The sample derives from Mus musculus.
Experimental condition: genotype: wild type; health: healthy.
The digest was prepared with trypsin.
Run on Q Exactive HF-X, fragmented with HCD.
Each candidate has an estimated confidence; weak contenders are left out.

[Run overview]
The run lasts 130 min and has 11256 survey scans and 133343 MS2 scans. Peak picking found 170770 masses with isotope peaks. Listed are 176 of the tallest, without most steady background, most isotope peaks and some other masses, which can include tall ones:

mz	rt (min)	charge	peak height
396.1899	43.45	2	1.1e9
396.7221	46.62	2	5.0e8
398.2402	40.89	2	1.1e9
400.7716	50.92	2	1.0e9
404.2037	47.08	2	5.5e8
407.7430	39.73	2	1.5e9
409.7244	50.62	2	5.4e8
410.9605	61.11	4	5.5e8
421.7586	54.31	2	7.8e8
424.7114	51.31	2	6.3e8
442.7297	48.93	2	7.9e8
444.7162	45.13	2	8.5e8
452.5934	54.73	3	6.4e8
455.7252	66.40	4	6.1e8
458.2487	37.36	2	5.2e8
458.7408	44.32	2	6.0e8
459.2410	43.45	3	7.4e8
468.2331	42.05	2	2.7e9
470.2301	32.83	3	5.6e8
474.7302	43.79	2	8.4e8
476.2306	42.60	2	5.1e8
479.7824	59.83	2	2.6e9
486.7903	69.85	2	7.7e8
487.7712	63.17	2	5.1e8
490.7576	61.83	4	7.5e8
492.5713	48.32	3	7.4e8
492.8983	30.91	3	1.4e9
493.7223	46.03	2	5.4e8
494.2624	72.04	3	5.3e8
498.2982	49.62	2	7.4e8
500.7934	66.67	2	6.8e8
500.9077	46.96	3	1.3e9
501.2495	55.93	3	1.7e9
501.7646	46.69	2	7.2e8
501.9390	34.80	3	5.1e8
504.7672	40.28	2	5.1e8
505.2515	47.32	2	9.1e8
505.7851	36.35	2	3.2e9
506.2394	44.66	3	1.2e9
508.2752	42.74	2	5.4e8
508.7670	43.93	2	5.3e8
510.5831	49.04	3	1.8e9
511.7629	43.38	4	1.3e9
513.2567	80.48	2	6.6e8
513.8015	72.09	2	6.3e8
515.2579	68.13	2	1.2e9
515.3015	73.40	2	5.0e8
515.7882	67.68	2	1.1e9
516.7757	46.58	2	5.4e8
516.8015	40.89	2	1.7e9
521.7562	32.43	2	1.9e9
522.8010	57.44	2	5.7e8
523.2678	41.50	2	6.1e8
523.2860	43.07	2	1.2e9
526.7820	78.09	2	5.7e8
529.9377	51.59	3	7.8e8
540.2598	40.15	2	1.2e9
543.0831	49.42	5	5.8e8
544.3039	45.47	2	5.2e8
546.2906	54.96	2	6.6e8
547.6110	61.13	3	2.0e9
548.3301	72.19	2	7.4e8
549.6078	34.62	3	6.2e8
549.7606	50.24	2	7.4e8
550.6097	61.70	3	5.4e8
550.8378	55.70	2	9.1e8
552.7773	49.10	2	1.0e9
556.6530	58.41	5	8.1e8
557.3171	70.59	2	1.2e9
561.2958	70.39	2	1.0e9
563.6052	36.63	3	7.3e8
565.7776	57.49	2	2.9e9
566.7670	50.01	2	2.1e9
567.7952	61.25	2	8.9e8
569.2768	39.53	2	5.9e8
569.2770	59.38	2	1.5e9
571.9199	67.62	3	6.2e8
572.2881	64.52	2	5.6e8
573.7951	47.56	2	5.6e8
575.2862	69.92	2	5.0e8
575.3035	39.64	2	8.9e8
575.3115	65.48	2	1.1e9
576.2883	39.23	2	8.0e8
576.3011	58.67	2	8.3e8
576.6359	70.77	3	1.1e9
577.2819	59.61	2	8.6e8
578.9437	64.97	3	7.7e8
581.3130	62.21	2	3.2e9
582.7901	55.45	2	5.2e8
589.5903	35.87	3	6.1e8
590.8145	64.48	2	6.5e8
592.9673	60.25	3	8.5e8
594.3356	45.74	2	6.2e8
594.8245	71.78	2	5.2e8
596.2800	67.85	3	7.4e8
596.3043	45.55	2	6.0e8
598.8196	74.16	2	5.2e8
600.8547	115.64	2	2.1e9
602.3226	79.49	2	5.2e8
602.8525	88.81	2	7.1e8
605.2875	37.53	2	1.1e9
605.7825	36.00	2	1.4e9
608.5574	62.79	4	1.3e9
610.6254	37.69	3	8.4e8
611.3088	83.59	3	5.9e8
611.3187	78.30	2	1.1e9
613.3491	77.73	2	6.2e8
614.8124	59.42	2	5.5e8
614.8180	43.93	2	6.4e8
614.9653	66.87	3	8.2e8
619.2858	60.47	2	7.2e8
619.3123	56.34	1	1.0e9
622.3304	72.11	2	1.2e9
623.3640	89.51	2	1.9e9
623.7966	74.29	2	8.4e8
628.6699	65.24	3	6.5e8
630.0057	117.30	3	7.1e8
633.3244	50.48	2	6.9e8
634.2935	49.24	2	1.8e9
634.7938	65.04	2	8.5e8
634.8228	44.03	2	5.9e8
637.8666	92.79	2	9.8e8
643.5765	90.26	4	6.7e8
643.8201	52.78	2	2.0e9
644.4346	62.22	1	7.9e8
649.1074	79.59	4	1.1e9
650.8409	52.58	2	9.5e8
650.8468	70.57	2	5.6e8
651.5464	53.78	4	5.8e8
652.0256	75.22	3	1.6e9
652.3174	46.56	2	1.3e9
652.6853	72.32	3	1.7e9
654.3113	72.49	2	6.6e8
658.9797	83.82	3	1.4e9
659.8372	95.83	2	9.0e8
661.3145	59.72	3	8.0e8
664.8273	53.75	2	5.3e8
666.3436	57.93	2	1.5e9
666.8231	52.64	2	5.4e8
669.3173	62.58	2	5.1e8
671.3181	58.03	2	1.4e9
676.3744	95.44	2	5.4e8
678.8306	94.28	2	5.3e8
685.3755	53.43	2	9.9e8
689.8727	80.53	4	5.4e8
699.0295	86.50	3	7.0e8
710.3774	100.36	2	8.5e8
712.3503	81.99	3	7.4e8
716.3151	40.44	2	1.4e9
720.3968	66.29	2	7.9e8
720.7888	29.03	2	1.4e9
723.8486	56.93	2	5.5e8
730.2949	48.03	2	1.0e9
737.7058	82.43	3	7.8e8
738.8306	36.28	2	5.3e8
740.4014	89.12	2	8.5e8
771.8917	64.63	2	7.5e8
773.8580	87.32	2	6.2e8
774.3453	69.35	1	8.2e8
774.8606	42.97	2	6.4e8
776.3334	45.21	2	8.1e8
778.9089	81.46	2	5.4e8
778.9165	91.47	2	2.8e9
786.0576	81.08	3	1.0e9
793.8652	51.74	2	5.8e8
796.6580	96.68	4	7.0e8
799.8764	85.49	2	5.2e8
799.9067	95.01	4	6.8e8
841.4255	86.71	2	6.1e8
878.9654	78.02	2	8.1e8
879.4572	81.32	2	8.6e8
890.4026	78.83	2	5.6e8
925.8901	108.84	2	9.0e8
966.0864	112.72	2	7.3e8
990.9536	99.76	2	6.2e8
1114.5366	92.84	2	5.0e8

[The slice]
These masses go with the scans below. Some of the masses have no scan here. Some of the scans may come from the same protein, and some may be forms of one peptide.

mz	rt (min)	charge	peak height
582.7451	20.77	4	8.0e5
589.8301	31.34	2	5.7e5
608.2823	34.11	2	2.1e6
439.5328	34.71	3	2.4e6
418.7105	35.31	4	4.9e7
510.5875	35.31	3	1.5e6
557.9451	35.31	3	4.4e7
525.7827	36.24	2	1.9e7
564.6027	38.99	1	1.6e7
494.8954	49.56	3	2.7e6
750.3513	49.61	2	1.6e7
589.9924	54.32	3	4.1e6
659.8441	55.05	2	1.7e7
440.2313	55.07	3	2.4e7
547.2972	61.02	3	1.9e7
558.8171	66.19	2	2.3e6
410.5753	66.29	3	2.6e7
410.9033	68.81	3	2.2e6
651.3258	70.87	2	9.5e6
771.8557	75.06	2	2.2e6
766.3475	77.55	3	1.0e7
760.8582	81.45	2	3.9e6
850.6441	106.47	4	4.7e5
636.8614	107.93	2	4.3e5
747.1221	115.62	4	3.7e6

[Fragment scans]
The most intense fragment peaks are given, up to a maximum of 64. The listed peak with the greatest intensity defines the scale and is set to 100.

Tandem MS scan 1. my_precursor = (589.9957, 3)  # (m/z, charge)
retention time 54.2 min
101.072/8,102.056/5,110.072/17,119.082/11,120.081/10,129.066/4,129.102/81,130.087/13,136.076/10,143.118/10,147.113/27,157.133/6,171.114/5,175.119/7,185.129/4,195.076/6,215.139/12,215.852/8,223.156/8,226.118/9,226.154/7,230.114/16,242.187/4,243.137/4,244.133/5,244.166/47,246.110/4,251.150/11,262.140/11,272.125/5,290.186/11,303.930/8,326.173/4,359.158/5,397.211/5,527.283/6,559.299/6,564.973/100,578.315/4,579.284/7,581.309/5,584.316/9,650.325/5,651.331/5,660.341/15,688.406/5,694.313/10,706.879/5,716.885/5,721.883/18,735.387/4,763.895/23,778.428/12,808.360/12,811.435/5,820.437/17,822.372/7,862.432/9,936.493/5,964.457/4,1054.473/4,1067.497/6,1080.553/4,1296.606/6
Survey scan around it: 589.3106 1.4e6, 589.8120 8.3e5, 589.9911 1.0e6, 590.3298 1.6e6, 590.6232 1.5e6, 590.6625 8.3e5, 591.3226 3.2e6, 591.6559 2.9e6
Fragment annotation: 147.113 is y1, 262.140 is y2, 688.406 is y6, 706.879 is y12++, 735.387 is y13++, 763.895 is y14++, 820.437 is y15++, 242.187 is b2, 811.435 is b15++, 129.102 is y1-H2O, 130.087 is y1-NH3, 244.133 is y2-H2O, 584.316 is precursor-NH3+++, 101.072 is immonium Q, 102.056 is immonium E
Best hit: KLGGPQEEQIKNAIDK (fairly confident)
From: Transaldolase (Taldo1, Q93092)

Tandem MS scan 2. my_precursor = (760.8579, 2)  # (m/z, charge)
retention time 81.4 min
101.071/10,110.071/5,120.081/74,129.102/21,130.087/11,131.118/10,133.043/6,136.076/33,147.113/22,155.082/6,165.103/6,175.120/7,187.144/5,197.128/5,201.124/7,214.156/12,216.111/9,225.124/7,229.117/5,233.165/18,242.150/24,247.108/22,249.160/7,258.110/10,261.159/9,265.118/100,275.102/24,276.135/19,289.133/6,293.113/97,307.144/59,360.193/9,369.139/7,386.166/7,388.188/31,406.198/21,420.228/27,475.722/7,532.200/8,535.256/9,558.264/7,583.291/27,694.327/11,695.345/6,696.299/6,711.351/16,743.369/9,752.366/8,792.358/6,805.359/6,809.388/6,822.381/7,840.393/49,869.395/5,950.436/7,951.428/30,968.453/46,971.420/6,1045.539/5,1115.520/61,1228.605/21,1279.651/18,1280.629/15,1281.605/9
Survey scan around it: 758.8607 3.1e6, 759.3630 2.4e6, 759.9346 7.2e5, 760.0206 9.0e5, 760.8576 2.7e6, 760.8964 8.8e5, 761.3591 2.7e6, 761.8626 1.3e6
Fragment annotation: 147.113 is y1, 307.144 is y2, 420.228 is y3, 583.291 is y4, 711.351 is y5, 840.393 is y6, 968.453 is y7, 1115.520 is y8, 558.264 is y8++, 1228.605 is y9, 293.113 is b2, 406.198 is b3, 129.102 is y1-H2O, 130.087 is y1-NH3, 289.133 is y2-H2O, 694.327 is y5-NH3, 822.381 is y6-H2O, 950.436 is y7-H2O, 951.428 is y7-NH3, 475.722 is y7-H2O++, 275.102 is b2-H2O, 388.188 is b3-H2O, 535.256 is b4-H2O, 792.358 is b6-H2O, 265.118 is a2, 233.165 is internal LF-CO, 258.110 is internal QE, 261.159 is internal LF, 276.135 is internal FQ, 386.166 is internal QEQ, 101.071 is immonium Q, 120.081 is immonium F, 133.043 is immonium C(cam), 136.076 is immonium Y
Best hit: EYLFQEQYLC[Carbamidomethyl]K (confident)
From: Selenocysteine-specific elongation factor (Eefsec, Q9JHW4)

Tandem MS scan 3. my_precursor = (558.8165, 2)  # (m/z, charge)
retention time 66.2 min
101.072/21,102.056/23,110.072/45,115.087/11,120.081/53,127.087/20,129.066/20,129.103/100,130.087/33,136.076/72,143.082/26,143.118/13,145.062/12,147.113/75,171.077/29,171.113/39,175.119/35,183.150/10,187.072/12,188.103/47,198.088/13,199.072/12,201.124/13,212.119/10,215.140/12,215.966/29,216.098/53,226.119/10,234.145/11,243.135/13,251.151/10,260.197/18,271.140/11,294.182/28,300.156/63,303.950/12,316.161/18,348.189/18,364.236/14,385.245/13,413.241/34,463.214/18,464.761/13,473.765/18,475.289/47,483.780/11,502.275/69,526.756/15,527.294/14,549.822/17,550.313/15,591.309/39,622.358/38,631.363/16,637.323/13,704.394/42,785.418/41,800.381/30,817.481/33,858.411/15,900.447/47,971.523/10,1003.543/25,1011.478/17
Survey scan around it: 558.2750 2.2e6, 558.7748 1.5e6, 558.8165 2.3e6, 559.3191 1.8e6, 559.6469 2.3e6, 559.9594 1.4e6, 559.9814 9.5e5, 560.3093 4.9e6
Fragment annotation: 147.113 is y1, 234.145 is y2, 348.189 is y3, 463.214 is y4, 591.309 is y5, 704.394 is y6, 817.481 is y7, 473.765 is y8++, 1003.543 is y9, 502.275 is y9++, 171.113 is b2, 300.156 is b3, 413.241 is b4, 129.103 is y1-H2O, 130.087 is y1-NH3, 464.761 is y8-H2O++, 143.118 is a2, 385.245 is a4, 102.056 is immonium E
Best hit: LGELLKDNSK (confident)
From: Transaldolase (Taldo1, Q93092)

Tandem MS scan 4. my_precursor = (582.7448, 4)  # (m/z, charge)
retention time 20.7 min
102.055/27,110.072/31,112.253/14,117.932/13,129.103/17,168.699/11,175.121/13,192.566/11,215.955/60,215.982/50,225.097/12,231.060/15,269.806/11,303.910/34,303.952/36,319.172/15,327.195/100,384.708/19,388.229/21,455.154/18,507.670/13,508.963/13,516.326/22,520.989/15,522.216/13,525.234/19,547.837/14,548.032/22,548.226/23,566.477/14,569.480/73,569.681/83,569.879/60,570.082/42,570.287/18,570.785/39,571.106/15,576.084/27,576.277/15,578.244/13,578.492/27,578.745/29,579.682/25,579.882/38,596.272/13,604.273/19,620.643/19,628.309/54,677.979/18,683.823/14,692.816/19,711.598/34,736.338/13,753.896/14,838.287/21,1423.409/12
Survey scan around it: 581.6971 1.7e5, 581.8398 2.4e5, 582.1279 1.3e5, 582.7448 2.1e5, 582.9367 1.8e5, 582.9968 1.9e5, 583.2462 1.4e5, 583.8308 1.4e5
Fragment annotation: 175.121 is y1, 388.229 is y3, 516.326 is y4, 327.195 is y5++, 384.708 is y6++, 570.785 is y9++, 628.309 is y10++, 692.816 is y11++, 736.338 is y12++, 596.272 is y15+++, 525.234 is y18++++, 231.060 is b2, 455.154 is b4, 838.287 is b15++, 683.823 is y11-H2O++, 578.244 is precursor-H2O++++, 578.492 is precursor-NH3++++, 102.055 is immonium E, 110.072 is immonium H, 578.745 is precursor-NH3++++ iso1
Best hit: DDSHSAEDSEDEKDDHKNVR (confident)
From: Nuclear ubiquitous casein and cyclin-dependent kinase substrate 1 (Nucks1, Q80XU3)

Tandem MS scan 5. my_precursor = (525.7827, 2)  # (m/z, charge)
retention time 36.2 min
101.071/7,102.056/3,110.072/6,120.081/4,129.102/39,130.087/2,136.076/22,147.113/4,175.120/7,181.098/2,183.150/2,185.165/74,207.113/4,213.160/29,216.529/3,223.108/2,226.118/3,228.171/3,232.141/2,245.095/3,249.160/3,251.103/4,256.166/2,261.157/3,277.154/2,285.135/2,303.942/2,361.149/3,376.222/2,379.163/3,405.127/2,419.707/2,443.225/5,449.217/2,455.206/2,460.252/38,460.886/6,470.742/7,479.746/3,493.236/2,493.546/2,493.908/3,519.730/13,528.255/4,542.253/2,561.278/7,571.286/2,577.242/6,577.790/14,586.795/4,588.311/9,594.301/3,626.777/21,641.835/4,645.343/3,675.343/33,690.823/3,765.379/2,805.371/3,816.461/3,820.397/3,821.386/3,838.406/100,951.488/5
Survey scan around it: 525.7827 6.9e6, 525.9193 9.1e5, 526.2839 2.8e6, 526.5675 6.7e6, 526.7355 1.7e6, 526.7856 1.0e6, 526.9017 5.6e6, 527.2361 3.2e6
Fragment annotation: 175.120 is y1, 460.252 is y4, 588.311 is y5, 675.343 is y6, 838.406 is y7, 419.707 is y7++, 951.488 is y8, 213.160 is b2, 376.222 is b3, 443.225 is y4-NH3, 571.286 is y5-NH3, 820.397 is y7-H2O, 821.386 is y7-NH3, 185.165 is a2, 223.108 is internal YS-CO, 226.118 is internal QP, 249.160 is internal IY-CO, 251.103 is internal YS, 277.154 is internal IY, 361.149 is internal YSQ-H2O, 379.163 is internal YSQ, 101.071 is immonium Q, 136.076 is immonium Y
Best hit: VIYSQPSTR (confident)
From: Junctional adhesion molecule A (F11r, O88792)

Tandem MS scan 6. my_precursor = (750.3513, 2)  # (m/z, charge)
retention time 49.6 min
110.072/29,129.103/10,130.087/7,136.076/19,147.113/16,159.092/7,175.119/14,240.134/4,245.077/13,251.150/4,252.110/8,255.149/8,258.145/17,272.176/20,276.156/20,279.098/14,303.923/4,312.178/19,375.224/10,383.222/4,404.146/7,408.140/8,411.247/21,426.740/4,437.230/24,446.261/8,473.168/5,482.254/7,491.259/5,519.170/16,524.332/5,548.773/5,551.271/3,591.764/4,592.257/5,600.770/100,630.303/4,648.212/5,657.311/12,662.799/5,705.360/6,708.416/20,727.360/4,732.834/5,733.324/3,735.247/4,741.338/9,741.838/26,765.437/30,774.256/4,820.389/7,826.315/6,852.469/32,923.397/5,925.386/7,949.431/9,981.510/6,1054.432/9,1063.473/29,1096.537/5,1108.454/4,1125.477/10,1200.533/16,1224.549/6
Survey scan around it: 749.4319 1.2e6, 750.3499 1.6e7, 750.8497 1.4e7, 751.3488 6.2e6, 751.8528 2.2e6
Fragment annotation: 147.113 is y1, 276.156 is y2, 375.224 is y3, 446.261 is y4, 705.360 is y6, 820.389 is y7, 949.431 is y8, 1063.473 is y9, 1200.533 is y10, 600.770 is y10++, 657.311 is y11++, 437.230 is b3, 551.271 is b4, 923.397 is b7, 1054.432 is b8, 1125.477 is b9, 1224.549 is b10, 129.103 is y1-H2O, 130.087 is y1-NH3, 258.145 is y2-H2O, 591.764 is y10-H2O++, 592.257 is y10-NH3++, 1108.454 is b9-NH3, 272.176 is a2, 741.838 is precursor-NH3++, 245.077 is internal ED, 251.150 is internal LH, 252.110 is internal HN, 110.072 is immonium H, 159.092 is immonium W
Best hit: WLHNEDQMAVEK (confident)
From: Transaldolase (Taldo1, Q93092)

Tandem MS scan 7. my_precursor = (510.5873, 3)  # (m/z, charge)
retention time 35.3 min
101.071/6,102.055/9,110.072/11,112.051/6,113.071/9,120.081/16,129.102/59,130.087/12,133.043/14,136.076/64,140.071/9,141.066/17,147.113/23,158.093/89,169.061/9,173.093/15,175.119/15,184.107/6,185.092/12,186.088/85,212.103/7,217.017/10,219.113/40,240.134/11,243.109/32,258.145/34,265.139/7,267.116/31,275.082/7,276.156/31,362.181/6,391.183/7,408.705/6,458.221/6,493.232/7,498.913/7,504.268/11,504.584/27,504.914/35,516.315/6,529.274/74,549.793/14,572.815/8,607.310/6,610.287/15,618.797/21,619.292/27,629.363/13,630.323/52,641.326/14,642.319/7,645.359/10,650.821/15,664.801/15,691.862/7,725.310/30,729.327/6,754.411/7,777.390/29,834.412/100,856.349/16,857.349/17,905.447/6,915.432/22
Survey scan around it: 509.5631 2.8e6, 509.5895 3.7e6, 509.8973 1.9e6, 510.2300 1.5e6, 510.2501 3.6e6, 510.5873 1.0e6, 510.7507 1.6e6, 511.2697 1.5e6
Fragment annotation: 147.113 is y1, 276.156 is y2, 391.183 is y3, 504.268 is y4, 641.326 is y5, 754.411 is y6, 549.793 is y9++, 607.310 is y10++, 650.821 is y11++, 129.102 is y1-H2O, 130.087 is y1-NH3, 258.145 is y2-H2O, 212.103 is b2-H2O, 618.797 is b11-H2O++, 619.292 is b11-NH3++, 101.071 is a1, 504.584 is precursor-H2O+++, 504.914 is precursor-NH3+++, 102.055 is immonium E, 110.072 is immonium H
Best hit: QTSDSEKIHLDEK (confident)
From: Transaldolase (Taldo1, Q93092)

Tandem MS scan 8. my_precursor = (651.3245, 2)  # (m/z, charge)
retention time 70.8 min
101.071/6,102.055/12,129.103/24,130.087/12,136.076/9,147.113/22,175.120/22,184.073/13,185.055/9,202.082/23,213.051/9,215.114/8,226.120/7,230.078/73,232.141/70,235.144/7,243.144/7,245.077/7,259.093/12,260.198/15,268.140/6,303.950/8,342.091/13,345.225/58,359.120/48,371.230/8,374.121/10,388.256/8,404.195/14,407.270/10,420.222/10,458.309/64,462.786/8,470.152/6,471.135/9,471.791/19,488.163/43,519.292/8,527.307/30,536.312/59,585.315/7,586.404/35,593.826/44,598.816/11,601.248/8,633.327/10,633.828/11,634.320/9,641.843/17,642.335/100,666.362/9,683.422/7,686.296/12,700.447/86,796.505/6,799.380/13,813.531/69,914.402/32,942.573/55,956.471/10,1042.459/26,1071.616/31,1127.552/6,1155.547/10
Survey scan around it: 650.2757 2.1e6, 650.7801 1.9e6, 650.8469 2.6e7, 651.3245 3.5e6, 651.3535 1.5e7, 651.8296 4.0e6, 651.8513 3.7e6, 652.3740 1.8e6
Fragment annotation: 147.113 is y1, 260.198 is y2, 388.256 is y3, 268.140 is b2, 686.296 is b6, 799.380 is b7, 914.402 is b8, 1042.459 is b9, 1155.547 is b10, 129.103 is y1-H2O, 130.087 is y1-NH3, 371.230 is y3-NH3, 1127.552 is a10, 642.335 is precursor-H2O++, 101.071 is immonium Q, 102.055 is immonium E
Best hit: [Gln->pyro-Glu]-QRMESALDQLK (fairly confident)
From: Transaldolase (Taldo1, Q93092)
Another precursor seems to contribute: NDEELNKLLGR, charge 2, m/z 650.85; its peaks: 175.120 is y1, 230.078 is b2, 232.141 is y2, 345.225 is y3, 359.120 is b3, 458.309 is y4, 488.163 is b4, 586.404 is y5, 601.248 is b5, 700.447 is y6, 813.531 is y7, 942.573 is y8, 956.471 is b8, 1071.616 is y9

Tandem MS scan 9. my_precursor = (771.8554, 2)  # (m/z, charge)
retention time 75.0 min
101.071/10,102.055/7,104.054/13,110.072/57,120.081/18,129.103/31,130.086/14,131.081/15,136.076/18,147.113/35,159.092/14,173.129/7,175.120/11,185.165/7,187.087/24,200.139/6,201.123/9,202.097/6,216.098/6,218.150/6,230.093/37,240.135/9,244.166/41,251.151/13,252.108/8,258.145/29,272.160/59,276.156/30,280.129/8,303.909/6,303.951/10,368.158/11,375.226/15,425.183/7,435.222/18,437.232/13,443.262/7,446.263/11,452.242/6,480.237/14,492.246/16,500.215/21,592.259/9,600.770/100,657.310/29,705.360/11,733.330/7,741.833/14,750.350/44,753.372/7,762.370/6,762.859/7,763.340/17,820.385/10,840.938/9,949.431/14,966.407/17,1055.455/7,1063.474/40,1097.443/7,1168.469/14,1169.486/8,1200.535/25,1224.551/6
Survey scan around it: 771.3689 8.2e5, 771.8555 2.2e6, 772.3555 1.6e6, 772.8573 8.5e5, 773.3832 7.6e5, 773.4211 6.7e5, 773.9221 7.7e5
Relative to scan 6, this peptide measures about 43.01 Da heavier. The peaks in common include scan 6's y4, y6, y7, y8, y9, y10, y10++ and y11++. Shifted by that mass: scan 6's b3 to 480.237, b7 to 966.407, b8 to 1097.443.
Fragment annotation: 147.113 is y1, 276.156 is y2, 375.226 is y3, 446.263 is y4, 705.360 is y6, 820.385 is y7, 949.431 is y8, 1063.474 is y9, 1200.535 is y10, 600.770 is y10++, 657.310 is y11++, 230.093 is b1, 480.237 is b3, 966.407 is b7, 1097.443 is b8, 129.103 is y1-H2O, 130.086 is y1-NH3, 258.145 is y2-H2O, 592.259 is y10-NH3++, 202.097 is a1, 452.242 is a3, 763.340 is precursor-NH3++, 251.151 is internal LH, 252.108 is internal HN, 101.071 is immonium Q, 102.055 is immonium E, 104.054 is immonium M, 110.072 is immonium H, 159.092 is immonium W
Best hit: [Carbamyl]-WLHNEDQMAVEK (fairly confident)
From: Transaldolase (Taldo1, Q93092)

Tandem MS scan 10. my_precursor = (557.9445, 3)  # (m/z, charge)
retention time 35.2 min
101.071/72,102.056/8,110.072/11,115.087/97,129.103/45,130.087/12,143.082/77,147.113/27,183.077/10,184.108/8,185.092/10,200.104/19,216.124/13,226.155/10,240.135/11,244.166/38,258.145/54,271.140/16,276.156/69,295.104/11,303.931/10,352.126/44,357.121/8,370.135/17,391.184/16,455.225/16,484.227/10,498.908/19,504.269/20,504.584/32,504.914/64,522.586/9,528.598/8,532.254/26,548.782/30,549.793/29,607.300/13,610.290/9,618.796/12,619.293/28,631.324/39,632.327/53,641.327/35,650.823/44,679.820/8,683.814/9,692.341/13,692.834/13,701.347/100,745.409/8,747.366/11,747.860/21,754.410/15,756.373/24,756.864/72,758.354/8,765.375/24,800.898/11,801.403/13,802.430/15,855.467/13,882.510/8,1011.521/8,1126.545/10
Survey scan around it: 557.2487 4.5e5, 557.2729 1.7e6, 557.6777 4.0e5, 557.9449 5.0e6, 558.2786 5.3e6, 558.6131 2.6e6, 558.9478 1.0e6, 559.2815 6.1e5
Compared with scan 7, the neutral mass is about 142.07 Da heavier. The two peak together, so the shorter may have broken off the longer in the ion source. The peaks in common include that scan's y1, y2, y3, y4, y5, y6, y9++ and y11++.
Fragment annotation: 147.113 is y1, 276.156 is y2, 391.184 is y3, 504.269 is y4, 641.327 is y5, 754.410 is y6, 882.510 is y7, 549.793 is y9++, 650.823 is y11++, 701.347 is y12++, 765.375 is y13++, 800.898 is y14++, 143.082 is b2, 271.140 is b3, 129.103 is y1-H2O, 130.087 is y1-NH3, 258.145 is y2-H2O, 692.341 is y12-H2O++, 692.834 is y12-NH3++, 756.373 is y13-H2O++, 756.864 is y13-NH3++, 632.327 is b12-H2O++, 115.087 is a2, 200.104 is internal AQ, 101.071 is immonium Q, 102.056 is immonium E, 110.072 is immonium H, 801.403 is y14++ iso1
Best hit: AAQTSDSEKIHLDEK (confident)
From: Transaldolase (Taldo1, Q93092)

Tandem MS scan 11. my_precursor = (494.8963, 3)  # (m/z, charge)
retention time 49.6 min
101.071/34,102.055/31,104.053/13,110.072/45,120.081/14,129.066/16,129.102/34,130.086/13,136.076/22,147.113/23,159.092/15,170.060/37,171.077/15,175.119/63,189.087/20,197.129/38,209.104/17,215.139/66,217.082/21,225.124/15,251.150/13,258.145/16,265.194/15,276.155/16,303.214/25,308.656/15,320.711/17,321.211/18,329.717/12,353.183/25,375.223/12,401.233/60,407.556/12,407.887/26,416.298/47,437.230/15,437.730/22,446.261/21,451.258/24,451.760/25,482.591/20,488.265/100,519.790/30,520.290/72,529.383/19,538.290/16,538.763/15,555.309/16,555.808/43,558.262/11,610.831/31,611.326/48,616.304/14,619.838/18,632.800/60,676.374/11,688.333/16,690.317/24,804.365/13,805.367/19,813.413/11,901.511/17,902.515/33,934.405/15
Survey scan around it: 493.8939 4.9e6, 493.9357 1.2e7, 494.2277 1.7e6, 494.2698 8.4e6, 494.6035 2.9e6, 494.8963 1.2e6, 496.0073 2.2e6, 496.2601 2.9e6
Fragment annotation: 147.113 is y1, 276.155 is y2, 375.223 is y3, 446.261 is y4, 353.183 is y6++, 437.230 is b3, 129.102 is y1-H2O, 130.086 is y1-NH3, 258.145 is y2-H2O, 688.333 is y6-NH3, 101.071 is immonium Q, 102.055 is immonium E, 104.053 is immonium M, 110.072 is immonium H, 159.092 is immonium W
Best hit: WLHN[Ammonia-loss]EDQMAVEK (doubtful); or WLHNEDQ[Ammonia-loss]MAVEK (doubtful)
From: Transaldolase (Taldo1, Q93092), if the peptide is right

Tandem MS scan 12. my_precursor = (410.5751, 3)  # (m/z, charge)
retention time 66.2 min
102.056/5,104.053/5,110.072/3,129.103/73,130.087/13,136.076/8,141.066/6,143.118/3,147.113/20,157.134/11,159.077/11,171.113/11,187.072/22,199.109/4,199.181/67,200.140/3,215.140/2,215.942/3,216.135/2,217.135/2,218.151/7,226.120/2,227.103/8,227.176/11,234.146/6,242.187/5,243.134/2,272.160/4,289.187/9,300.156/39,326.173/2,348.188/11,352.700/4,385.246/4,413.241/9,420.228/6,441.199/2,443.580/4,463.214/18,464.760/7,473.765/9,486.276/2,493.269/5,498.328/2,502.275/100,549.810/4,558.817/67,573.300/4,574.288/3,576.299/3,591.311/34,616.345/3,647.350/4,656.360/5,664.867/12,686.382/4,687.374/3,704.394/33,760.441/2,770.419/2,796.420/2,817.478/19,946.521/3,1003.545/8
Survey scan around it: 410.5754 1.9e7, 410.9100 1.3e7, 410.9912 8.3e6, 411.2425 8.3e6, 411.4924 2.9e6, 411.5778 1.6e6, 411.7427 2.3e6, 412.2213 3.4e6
Compared with scan 3, the neutral mass is about 113.09 Da heavier. Recurring here: scan 3's y3, y4, y5, y6, y7, y8++, y9 and y9++. Moved by the same mass: scan 3's b3 to 413.241 (b4 here).
Fragment annotation: 147.113 is y1, 234.146 is y2, 348.188 is y3, 463.214 is y4, 591.311 is y5, 704.394 is y6, 352.700 is y6++, 817.478 is y7, 946.521 is y8, 473.765 is y8++, 1003.545 is y9, 502.275 is y9++, 558.817 is y10++, 227.176 is b2, 413.241 is b4, 129.103 is y1-H2O, 130.087 is y1-NH3, 216.135 is y2-H2O, 573.300 is y5-H2O, 574.288 is y5-NH3, 686.382 is y6-H2O, 687.374 is y6-NH3, 464.760 is y8-H2O++, 493.269 is y9-H2O++, 549.810 is y10-H2O++, 199.181 is a2, 385.246 is a4, 143.118 is internal LG-CO, 159.077 is internal GE-CO, 171.113 is internal LG, 187.072 is internal GE, 215.140 is internal EL-CO, 242.187 is internal LK, 243.134 is internal EL, 300.156 is internal LGE, 102.056 is immonium E
Best hit: LLGELLKDNSK (confident)
From: Transaldolase (Taldo1, Q93092)

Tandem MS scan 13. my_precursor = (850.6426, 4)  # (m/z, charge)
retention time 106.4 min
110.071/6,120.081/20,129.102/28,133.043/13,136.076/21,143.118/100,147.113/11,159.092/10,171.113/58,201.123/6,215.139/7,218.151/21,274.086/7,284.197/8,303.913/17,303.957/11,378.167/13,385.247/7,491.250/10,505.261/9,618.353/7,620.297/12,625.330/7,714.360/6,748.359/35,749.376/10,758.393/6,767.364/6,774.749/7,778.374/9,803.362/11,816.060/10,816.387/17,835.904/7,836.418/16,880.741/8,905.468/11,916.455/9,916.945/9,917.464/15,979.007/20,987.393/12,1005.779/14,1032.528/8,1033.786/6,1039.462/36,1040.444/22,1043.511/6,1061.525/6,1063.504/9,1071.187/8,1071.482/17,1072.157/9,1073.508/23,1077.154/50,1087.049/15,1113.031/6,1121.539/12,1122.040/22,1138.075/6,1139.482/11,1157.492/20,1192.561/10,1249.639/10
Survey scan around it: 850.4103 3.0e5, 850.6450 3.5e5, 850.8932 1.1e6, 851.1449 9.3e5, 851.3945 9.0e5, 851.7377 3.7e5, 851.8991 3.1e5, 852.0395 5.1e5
Fragment annotation: 147.113 is y1, 218.151 is y2, 505.261 is y5, 618.353 is y6, 749.376 is y7, 836.418 is y8, 1121.539 is y11, 1249.639 is y12, 625.330 is y12++, 916.945 is y16++, 1073.508 is y19++, 1122.040 is y20++, 748.359 is y20+++, 1005.779 is y27+++, 1039.462 is y28+++, 1077.154 is y29+++, 171.113 is b2, 284.197 is b3, 385.247 is b4, 1157.492 is b11, 129.102 is y1-H2O, 201.123 is y2-NH3, 1113.031 is y20-H2O++, 1139.482 is b11-H2O, 143.118 is a2, 215.139 is internal LT, 110.071 is immonium H, 120.081 is immonium F, 133.043 is immonium C(cam), 136.076 is immonium Y, 159.092 is immonium W
Best hit: AVLTC[Carbamidomethyl]SEHDGSPPSEYSWFKDGISMLTADAK (fairly confident)
From: Junctional adhesion molecule A (F11r, O88792)

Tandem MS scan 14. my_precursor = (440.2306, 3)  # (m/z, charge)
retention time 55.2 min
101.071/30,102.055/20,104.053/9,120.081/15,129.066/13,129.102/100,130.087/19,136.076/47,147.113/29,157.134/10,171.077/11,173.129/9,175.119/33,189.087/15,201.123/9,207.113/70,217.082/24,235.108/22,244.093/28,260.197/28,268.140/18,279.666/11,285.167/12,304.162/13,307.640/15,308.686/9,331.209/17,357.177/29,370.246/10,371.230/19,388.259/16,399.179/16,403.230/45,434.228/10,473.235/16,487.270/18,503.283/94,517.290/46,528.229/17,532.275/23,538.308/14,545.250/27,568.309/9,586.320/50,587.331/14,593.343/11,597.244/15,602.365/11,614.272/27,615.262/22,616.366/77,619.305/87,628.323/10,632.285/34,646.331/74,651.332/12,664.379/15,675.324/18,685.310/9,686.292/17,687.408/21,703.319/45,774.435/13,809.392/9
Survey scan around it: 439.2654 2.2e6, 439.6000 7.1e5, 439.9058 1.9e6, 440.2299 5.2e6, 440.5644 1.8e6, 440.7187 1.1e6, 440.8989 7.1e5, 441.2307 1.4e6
Relative to scan 8, this peptide measures about 17.04 Da heavier. Shared peaks include scan 8's y1, y2 and y3. Shifted by that mass: scan 8's b2 to 285.167, b6 to 703.319.
Fragment annotation: 147.113 is y1, 260.197 is y2, 388.259 is y3, 503.283 is y4, 616.366 is y5, 308.686 is y5++, 687.408 is y6, 774.435 is y7, 285.167 is b2, 545.250 is b4, 632.285 is b5, 703.319 is b6, 129.102 is y1-H2O, 130.087 is y1-NH3, 370.246 is y3-H2O, 371.230 is y3-NH3, 268.140 is b2-NH3, 399.179 is b3-NH3, 528.229 is b4-NH3, 614.272 is b5-H2O, 615.262 is b5-NH3, 307.640 is b5-H2O++, 685.310 is b6-H2O, 686.292 is b6-NH3, 101.071 is a1, 675.324 is a6, 434.228 is precursor-H2O+++, 357.177 is internal LDQ, 102.055 is immonium E, 104.053 is immonium M
Best hit: QRMESALDQLK (confident)
From: Transaldolase (Taldo1, Q93092)

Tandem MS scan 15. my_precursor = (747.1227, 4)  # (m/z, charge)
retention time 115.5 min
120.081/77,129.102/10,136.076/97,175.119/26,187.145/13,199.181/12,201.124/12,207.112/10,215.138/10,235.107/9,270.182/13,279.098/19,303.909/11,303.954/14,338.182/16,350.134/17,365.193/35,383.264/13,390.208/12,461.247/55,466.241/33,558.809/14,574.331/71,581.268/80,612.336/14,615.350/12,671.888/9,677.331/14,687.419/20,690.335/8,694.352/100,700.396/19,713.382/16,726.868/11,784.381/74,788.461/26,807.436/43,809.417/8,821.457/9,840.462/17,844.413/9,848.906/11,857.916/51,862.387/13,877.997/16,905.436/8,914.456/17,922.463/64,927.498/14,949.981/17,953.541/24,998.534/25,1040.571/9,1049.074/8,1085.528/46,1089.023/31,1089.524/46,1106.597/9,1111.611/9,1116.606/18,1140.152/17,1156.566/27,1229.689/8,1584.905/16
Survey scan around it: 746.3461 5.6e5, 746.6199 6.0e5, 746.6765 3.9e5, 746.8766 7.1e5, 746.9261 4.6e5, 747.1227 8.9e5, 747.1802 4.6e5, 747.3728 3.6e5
Fragment annotation: 175.119 is y1, 461.247 is y4, 574.331 is y5, 687.419 is y6, 848.906 is y14++, 365.193 is internal HAGV, 136.076 is immonium Y
Best hit: GLSPTDAPHAGVSPAEYYHQM[Oxidation]ALLTGQR as its M+2 isotope (tentative)
From: Transcriptional activator GLI3 (Gli3, Q61602), if the peptide is right

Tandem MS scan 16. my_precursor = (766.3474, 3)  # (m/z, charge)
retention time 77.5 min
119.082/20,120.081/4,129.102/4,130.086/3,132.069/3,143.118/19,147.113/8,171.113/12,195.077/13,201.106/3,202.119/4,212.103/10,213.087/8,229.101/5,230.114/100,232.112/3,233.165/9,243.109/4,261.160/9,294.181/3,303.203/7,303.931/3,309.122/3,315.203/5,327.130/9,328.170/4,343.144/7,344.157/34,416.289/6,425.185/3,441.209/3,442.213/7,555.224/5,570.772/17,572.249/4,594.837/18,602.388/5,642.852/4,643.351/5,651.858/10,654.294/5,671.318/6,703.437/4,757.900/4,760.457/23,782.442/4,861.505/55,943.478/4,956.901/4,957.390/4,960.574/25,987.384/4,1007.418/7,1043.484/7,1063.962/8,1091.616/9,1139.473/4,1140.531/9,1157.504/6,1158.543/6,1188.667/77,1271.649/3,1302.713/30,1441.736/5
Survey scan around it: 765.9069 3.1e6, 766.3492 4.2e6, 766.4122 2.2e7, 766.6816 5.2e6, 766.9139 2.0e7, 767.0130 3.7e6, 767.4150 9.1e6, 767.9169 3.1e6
Compared with scan 13, the neutral mass is about 1102.52 Da lighter. Shared peaks include that scan's b2 and y1. Shifted by that mass, divided by the ion's charge: that scan's y20++ to 570.772 (y9++ here).
Fragment annotation: 147.113 is y1, 294.181 is y2, 1043.484 is y8, 1140.531 is y9, 570.772 is y9++, 956.901 is y16++, 1007.418 is y17++, 1063.962 is y18++, 171.113 is b2, 129.102 is y1-H2O, 130.086 is y1-NH3, 1139.473 is b11-H2O, 143.118 is a2, 120.081 is immonium F
Best hit: AVLTC[Carbamidomethyl]SEHDGSPPSEYSWFK (fairly confident)
From: Junctional adhesion molecule A (F11r, O88792)
Another precursor seems to contribute: TQNPMVTGTSVLGVK, charge 2, m/z 766.41; its peaks: 230.114 is b2, 303.203 is y3, 344.157 is b3, 416.289 is y4, 441.209 is b4, 572.249 is b5, 602.388 is y6, 671.318 is b6, 703.437 is y7, 760.457 is y8, 861.505 is y9, 960.574 is y10, 1091.616 is y11, 1188.667 is y12, 1302.713 is y13

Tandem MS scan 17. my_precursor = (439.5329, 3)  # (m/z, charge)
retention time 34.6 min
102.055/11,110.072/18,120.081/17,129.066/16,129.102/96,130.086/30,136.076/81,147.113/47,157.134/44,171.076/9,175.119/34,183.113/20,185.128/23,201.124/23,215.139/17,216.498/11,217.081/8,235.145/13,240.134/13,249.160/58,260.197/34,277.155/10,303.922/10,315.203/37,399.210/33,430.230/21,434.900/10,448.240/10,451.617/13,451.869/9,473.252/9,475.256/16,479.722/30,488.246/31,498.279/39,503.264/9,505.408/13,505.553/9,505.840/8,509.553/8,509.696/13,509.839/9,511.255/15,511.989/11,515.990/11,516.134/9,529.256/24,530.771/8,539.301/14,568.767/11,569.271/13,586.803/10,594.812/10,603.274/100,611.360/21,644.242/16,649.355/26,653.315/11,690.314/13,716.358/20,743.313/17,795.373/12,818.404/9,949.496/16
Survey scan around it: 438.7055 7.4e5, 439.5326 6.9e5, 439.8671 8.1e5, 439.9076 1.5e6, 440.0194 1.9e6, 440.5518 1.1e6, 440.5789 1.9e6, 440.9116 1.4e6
Fragment annotation: 175.119 is y1, 399.210 is y3, 498.279 is y4, 611.360 is y5, 110.072 is immonium H
Best hit: QC[Carbamidomethyl]ADC[Carbamidomethyl]ALVSHR (fairly confident)
From: Zinc finger FYVE domain-containing protein 21 (Zfyve21, Q8VCM3)

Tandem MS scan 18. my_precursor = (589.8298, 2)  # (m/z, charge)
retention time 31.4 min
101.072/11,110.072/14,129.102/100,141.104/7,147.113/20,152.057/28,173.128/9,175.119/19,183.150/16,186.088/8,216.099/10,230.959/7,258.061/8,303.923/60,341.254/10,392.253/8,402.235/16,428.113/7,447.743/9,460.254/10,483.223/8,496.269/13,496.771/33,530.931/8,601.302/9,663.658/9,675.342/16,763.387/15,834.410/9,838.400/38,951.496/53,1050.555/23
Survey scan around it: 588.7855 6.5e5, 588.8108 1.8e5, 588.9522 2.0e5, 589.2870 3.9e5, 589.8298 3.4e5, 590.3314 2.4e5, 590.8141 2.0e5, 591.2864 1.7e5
Relative to scan 5, the neutral mass is about 128.09 Da heavier. Recurring here: scan 5's y1, y4, y6, y7 and y8. Shifted by that mass: that scan's b2 to 341.254 (b3 here).
Fragment annotation: 175.119 is y1, 460.254 is y4, 675.342 is y6, 838.400 is y7, 951.496 is y8, 1050.555 is y9, 341.254 is b3, 101.072 is immonium Q
Best hit: KVIYSQPSTR (confident)
From: Junctional adhesion molecule A (F11r, O88792)

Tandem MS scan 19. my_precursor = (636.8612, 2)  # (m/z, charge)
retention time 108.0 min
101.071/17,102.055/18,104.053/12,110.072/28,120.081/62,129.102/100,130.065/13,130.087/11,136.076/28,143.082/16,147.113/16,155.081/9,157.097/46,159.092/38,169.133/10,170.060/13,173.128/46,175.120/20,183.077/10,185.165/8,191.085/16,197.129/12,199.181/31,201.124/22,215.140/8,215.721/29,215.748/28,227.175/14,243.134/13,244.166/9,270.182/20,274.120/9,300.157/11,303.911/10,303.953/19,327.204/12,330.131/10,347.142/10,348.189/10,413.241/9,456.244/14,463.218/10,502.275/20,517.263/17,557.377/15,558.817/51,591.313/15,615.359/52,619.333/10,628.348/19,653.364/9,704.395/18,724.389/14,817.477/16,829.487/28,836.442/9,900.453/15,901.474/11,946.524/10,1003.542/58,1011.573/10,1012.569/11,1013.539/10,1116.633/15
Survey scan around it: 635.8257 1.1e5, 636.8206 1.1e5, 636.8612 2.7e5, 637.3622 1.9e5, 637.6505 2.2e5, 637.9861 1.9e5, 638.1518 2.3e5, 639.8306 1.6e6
Compared with scan 12, this peptide measures about 43.00 Da heavier. Shared peaks include that scan's y4, y5, y6, y7, y8, y9, y9++ and y10++. Shifted by that mass: that scan's b2 to 270.182, b4 to 456.244.
Fragment annotation: 147.113 is y1, 348.189 is y3, 463.218 is y4, 591.313 is y5, 704.395 is y6, 817.477 is y7, 946.524 is y8, 1003.542 is y9, 502.275 is y9++, 1116.633 is y10, 558.817 is y10++, 157.097 is b1, 270.182 is b2, 327.204 is b3, 456.244 is b4, 130.087 is y1-NH3, 129.102 is a1, 628.348 is precursor-NH3++, 300.157 is internal LGE, 413.241 is internal LGEL, 102.055 is immonium E
Best hit: [Carbamyl]-LLGELLKDNSK (fairly confident)
From: Transaldolase (Taldo1, Q93092)

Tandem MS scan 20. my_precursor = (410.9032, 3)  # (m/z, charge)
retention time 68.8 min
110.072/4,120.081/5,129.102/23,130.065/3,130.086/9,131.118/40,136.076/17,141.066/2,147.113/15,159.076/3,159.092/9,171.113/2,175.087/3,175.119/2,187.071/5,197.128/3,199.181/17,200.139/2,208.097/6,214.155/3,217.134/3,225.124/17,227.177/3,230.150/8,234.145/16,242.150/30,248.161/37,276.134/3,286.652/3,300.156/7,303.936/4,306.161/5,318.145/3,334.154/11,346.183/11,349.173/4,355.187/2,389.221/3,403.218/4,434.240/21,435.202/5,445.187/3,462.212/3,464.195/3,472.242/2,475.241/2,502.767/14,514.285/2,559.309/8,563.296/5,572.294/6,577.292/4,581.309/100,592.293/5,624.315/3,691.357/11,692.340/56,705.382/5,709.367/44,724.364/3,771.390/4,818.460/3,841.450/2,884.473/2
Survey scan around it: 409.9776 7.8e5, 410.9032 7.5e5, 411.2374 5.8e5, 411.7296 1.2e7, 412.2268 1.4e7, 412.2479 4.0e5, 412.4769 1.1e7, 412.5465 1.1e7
Compared with scan 12, the neutral mass is about 0.98 Da heavier. The peaks in common include scan 12's b2, y1 and y2. Moved by the same mass: scan 12's y3 to 349.173, y4 to 464.195, y5 to 592.293, y6 to 705.382, y7 to 818.460.
Fragment annotation: 147.113 is y1, 234.145 is y2, 349.173 is y3, 175.087 is y3++, 464.195 is y4, 592.293 is y5, 705.382 is y6, 818.460 is y7, 502.767 is y9++, 559.309 is y10++, 227.177 is b2, 129.102 is y1-H2O, 130.086 is y1-NH3, 199.181 is a2
Best hit: LLGELLKDN[Deamidated]SK (confident)
From: Transaldolase (Taldo1, Q93092)

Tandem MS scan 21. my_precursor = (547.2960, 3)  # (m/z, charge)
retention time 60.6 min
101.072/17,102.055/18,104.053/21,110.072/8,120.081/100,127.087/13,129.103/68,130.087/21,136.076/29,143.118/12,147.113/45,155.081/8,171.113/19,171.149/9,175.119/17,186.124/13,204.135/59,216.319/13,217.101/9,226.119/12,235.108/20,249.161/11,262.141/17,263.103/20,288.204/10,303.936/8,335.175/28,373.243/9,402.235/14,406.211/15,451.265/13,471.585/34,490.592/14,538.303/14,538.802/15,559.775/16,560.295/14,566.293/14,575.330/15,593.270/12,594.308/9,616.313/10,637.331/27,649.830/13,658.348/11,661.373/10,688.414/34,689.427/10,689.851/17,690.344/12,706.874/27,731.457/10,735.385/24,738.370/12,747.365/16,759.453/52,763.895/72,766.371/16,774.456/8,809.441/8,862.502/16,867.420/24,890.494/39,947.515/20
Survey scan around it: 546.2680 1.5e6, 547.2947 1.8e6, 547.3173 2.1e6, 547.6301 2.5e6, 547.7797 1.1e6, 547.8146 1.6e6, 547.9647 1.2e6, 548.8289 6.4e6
Against scan 1, this peptide measures about 128.10 Da lighter. Recurring here: scan 1's y1, y2, y12++, y13++ and y14++.
Fragment annotation: 147.113 is y1, 262.141 is y2, 658.348 is y11++, 706.874 is y12++, 471.585 is y12+++, 735.385 is y13++, 490.592 is y13+++, 763.895 is y14++, 171.113 is b2, 129.103 is y1-H2O, 130.087 is y1-NH3, 649.830 is y11-NH3++, 143.118 is a2, 101.072 is immonium Q, 102.055 is immonium E
Best hit: LGGPQEEQIKNAIDK (confident)
From: Transaldolase (Taldo1, Q93092)
Another precursor seems to contribute: RATVFLAMGK, charge 2, m/z 547.32; its peaks: 204.135 is y2, 335.175 is y3, 406.211 is y4, 575.330 is b5, 688.414 is b6, 759.453 is b7, 890.494 is b8, 947.515 is b9

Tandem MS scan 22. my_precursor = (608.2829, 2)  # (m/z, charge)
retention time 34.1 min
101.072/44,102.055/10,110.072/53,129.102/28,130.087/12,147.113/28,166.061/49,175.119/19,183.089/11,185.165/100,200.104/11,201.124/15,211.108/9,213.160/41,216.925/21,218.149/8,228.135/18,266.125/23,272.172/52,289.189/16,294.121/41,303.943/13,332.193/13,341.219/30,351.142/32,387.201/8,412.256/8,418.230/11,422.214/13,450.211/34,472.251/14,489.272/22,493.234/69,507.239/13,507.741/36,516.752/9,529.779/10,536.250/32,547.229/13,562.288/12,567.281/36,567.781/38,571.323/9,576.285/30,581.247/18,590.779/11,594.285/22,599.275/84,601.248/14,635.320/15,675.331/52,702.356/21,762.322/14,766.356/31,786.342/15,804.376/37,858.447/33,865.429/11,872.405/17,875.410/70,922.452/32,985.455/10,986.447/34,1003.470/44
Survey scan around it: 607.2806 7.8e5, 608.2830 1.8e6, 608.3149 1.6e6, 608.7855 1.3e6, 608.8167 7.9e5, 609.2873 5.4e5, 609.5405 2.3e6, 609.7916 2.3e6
Fragment annotation: -
Best hit: no reliable match
Seems to contain ions of: IVQAEGEAEAAK, charge 2, m/z 608.32; its peaks: 147.113 is y1, 213.160 is b2, 218.149 is y2, 289.189 is y3, 341.219 is b3, 412.256 is b4, 418.230 is y4, 675.331 is y7, 804.376 is y8, 875.410 is y9, 1003.470 is y10

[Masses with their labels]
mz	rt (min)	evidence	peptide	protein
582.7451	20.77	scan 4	DDSHSAEDSEDEKDDHKNVR	Nucks1
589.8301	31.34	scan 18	KVIYSQPSTR	F11r
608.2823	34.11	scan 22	unassigned	-
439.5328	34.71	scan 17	QC[Carbamidomethyl]ADC[Carbamidomethyl]ALVSHR	Zfyve21
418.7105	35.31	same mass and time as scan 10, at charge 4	AAQTSDSEKIHLDEK	Taldo1
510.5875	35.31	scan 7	QTSDSEKIHLDEK	Taldo1
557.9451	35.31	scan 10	AAQTSDSEKIHLDEK	Taldo1
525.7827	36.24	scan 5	VIYSQPSTR	F11r
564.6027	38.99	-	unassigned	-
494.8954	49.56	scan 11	WLHN[Ammonia-loss]EDQMAVEK (only a guess)	Taldo1, if the peptide is right
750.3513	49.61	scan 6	WLHNEDQMAVEK	Taldo1
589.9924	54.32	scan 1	KLGGPQEEQIKNAIDK	Taldo1
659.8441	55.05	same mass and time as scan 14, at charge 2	QRMESALDQLK	Taldo1
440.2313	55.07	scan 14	QRMESALDQLK	Taldo1
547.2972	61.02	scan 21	LGGPQEEQIKNAIDK	Taldo1
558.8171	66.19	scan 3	LGELLKDNSK	Taldo1
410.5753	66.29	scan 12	LLGELLKDNSK	Taldo1
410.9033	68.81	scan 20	LLGELLKDN[Deamidated]SK	Taldo1
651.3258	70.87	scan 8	[Gln->pyro-Glu]-QRMESALDQLK	Taldo1
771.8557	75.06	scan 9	[Carbamyl]-WLHNEDQMAVEK	Taldo1
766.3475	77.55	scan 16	AVLTC[Carbamidomethyl]SEHDGSPPSEYSWFK	F11r
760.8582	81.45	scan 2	EYLFQEQYLC[Carbamidomethyl]K	Eefsec
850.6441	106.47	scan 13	AVLTC[Carbamidomethyl]SEHDGSPPSEYSWFKDGISMLTADAK	F11r
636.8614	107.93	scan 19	[Carbamyl]-LLGELLKDNSK	Taldo1
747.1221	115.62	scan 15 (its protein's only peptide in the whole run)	GLSPTDAPHAGVSPAEYYHQM[Oxidation]ALLTGQR as its M+2 isotope (uncertain)	Gli3, if the peptide is right (rests on one peptide)

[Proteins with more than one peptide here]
- Scans 1, 3, 6, 7, 8, 9, 10, 12, 14, 19, 20 and 21: 8 peptides of Transaldolase (Taldo1, Q93092). These scans cover residues 9-19, 71-86, 259-269, 278-292 and 296-307 of its 337 residues. Scan 11 may belong here too.
- Scans 5, 13, 16 and 18: 4 peptides of Junctional adhesion molecule A (F11r, O88792). These scans cover residues 148-178 and 278-287 of its 300 residues.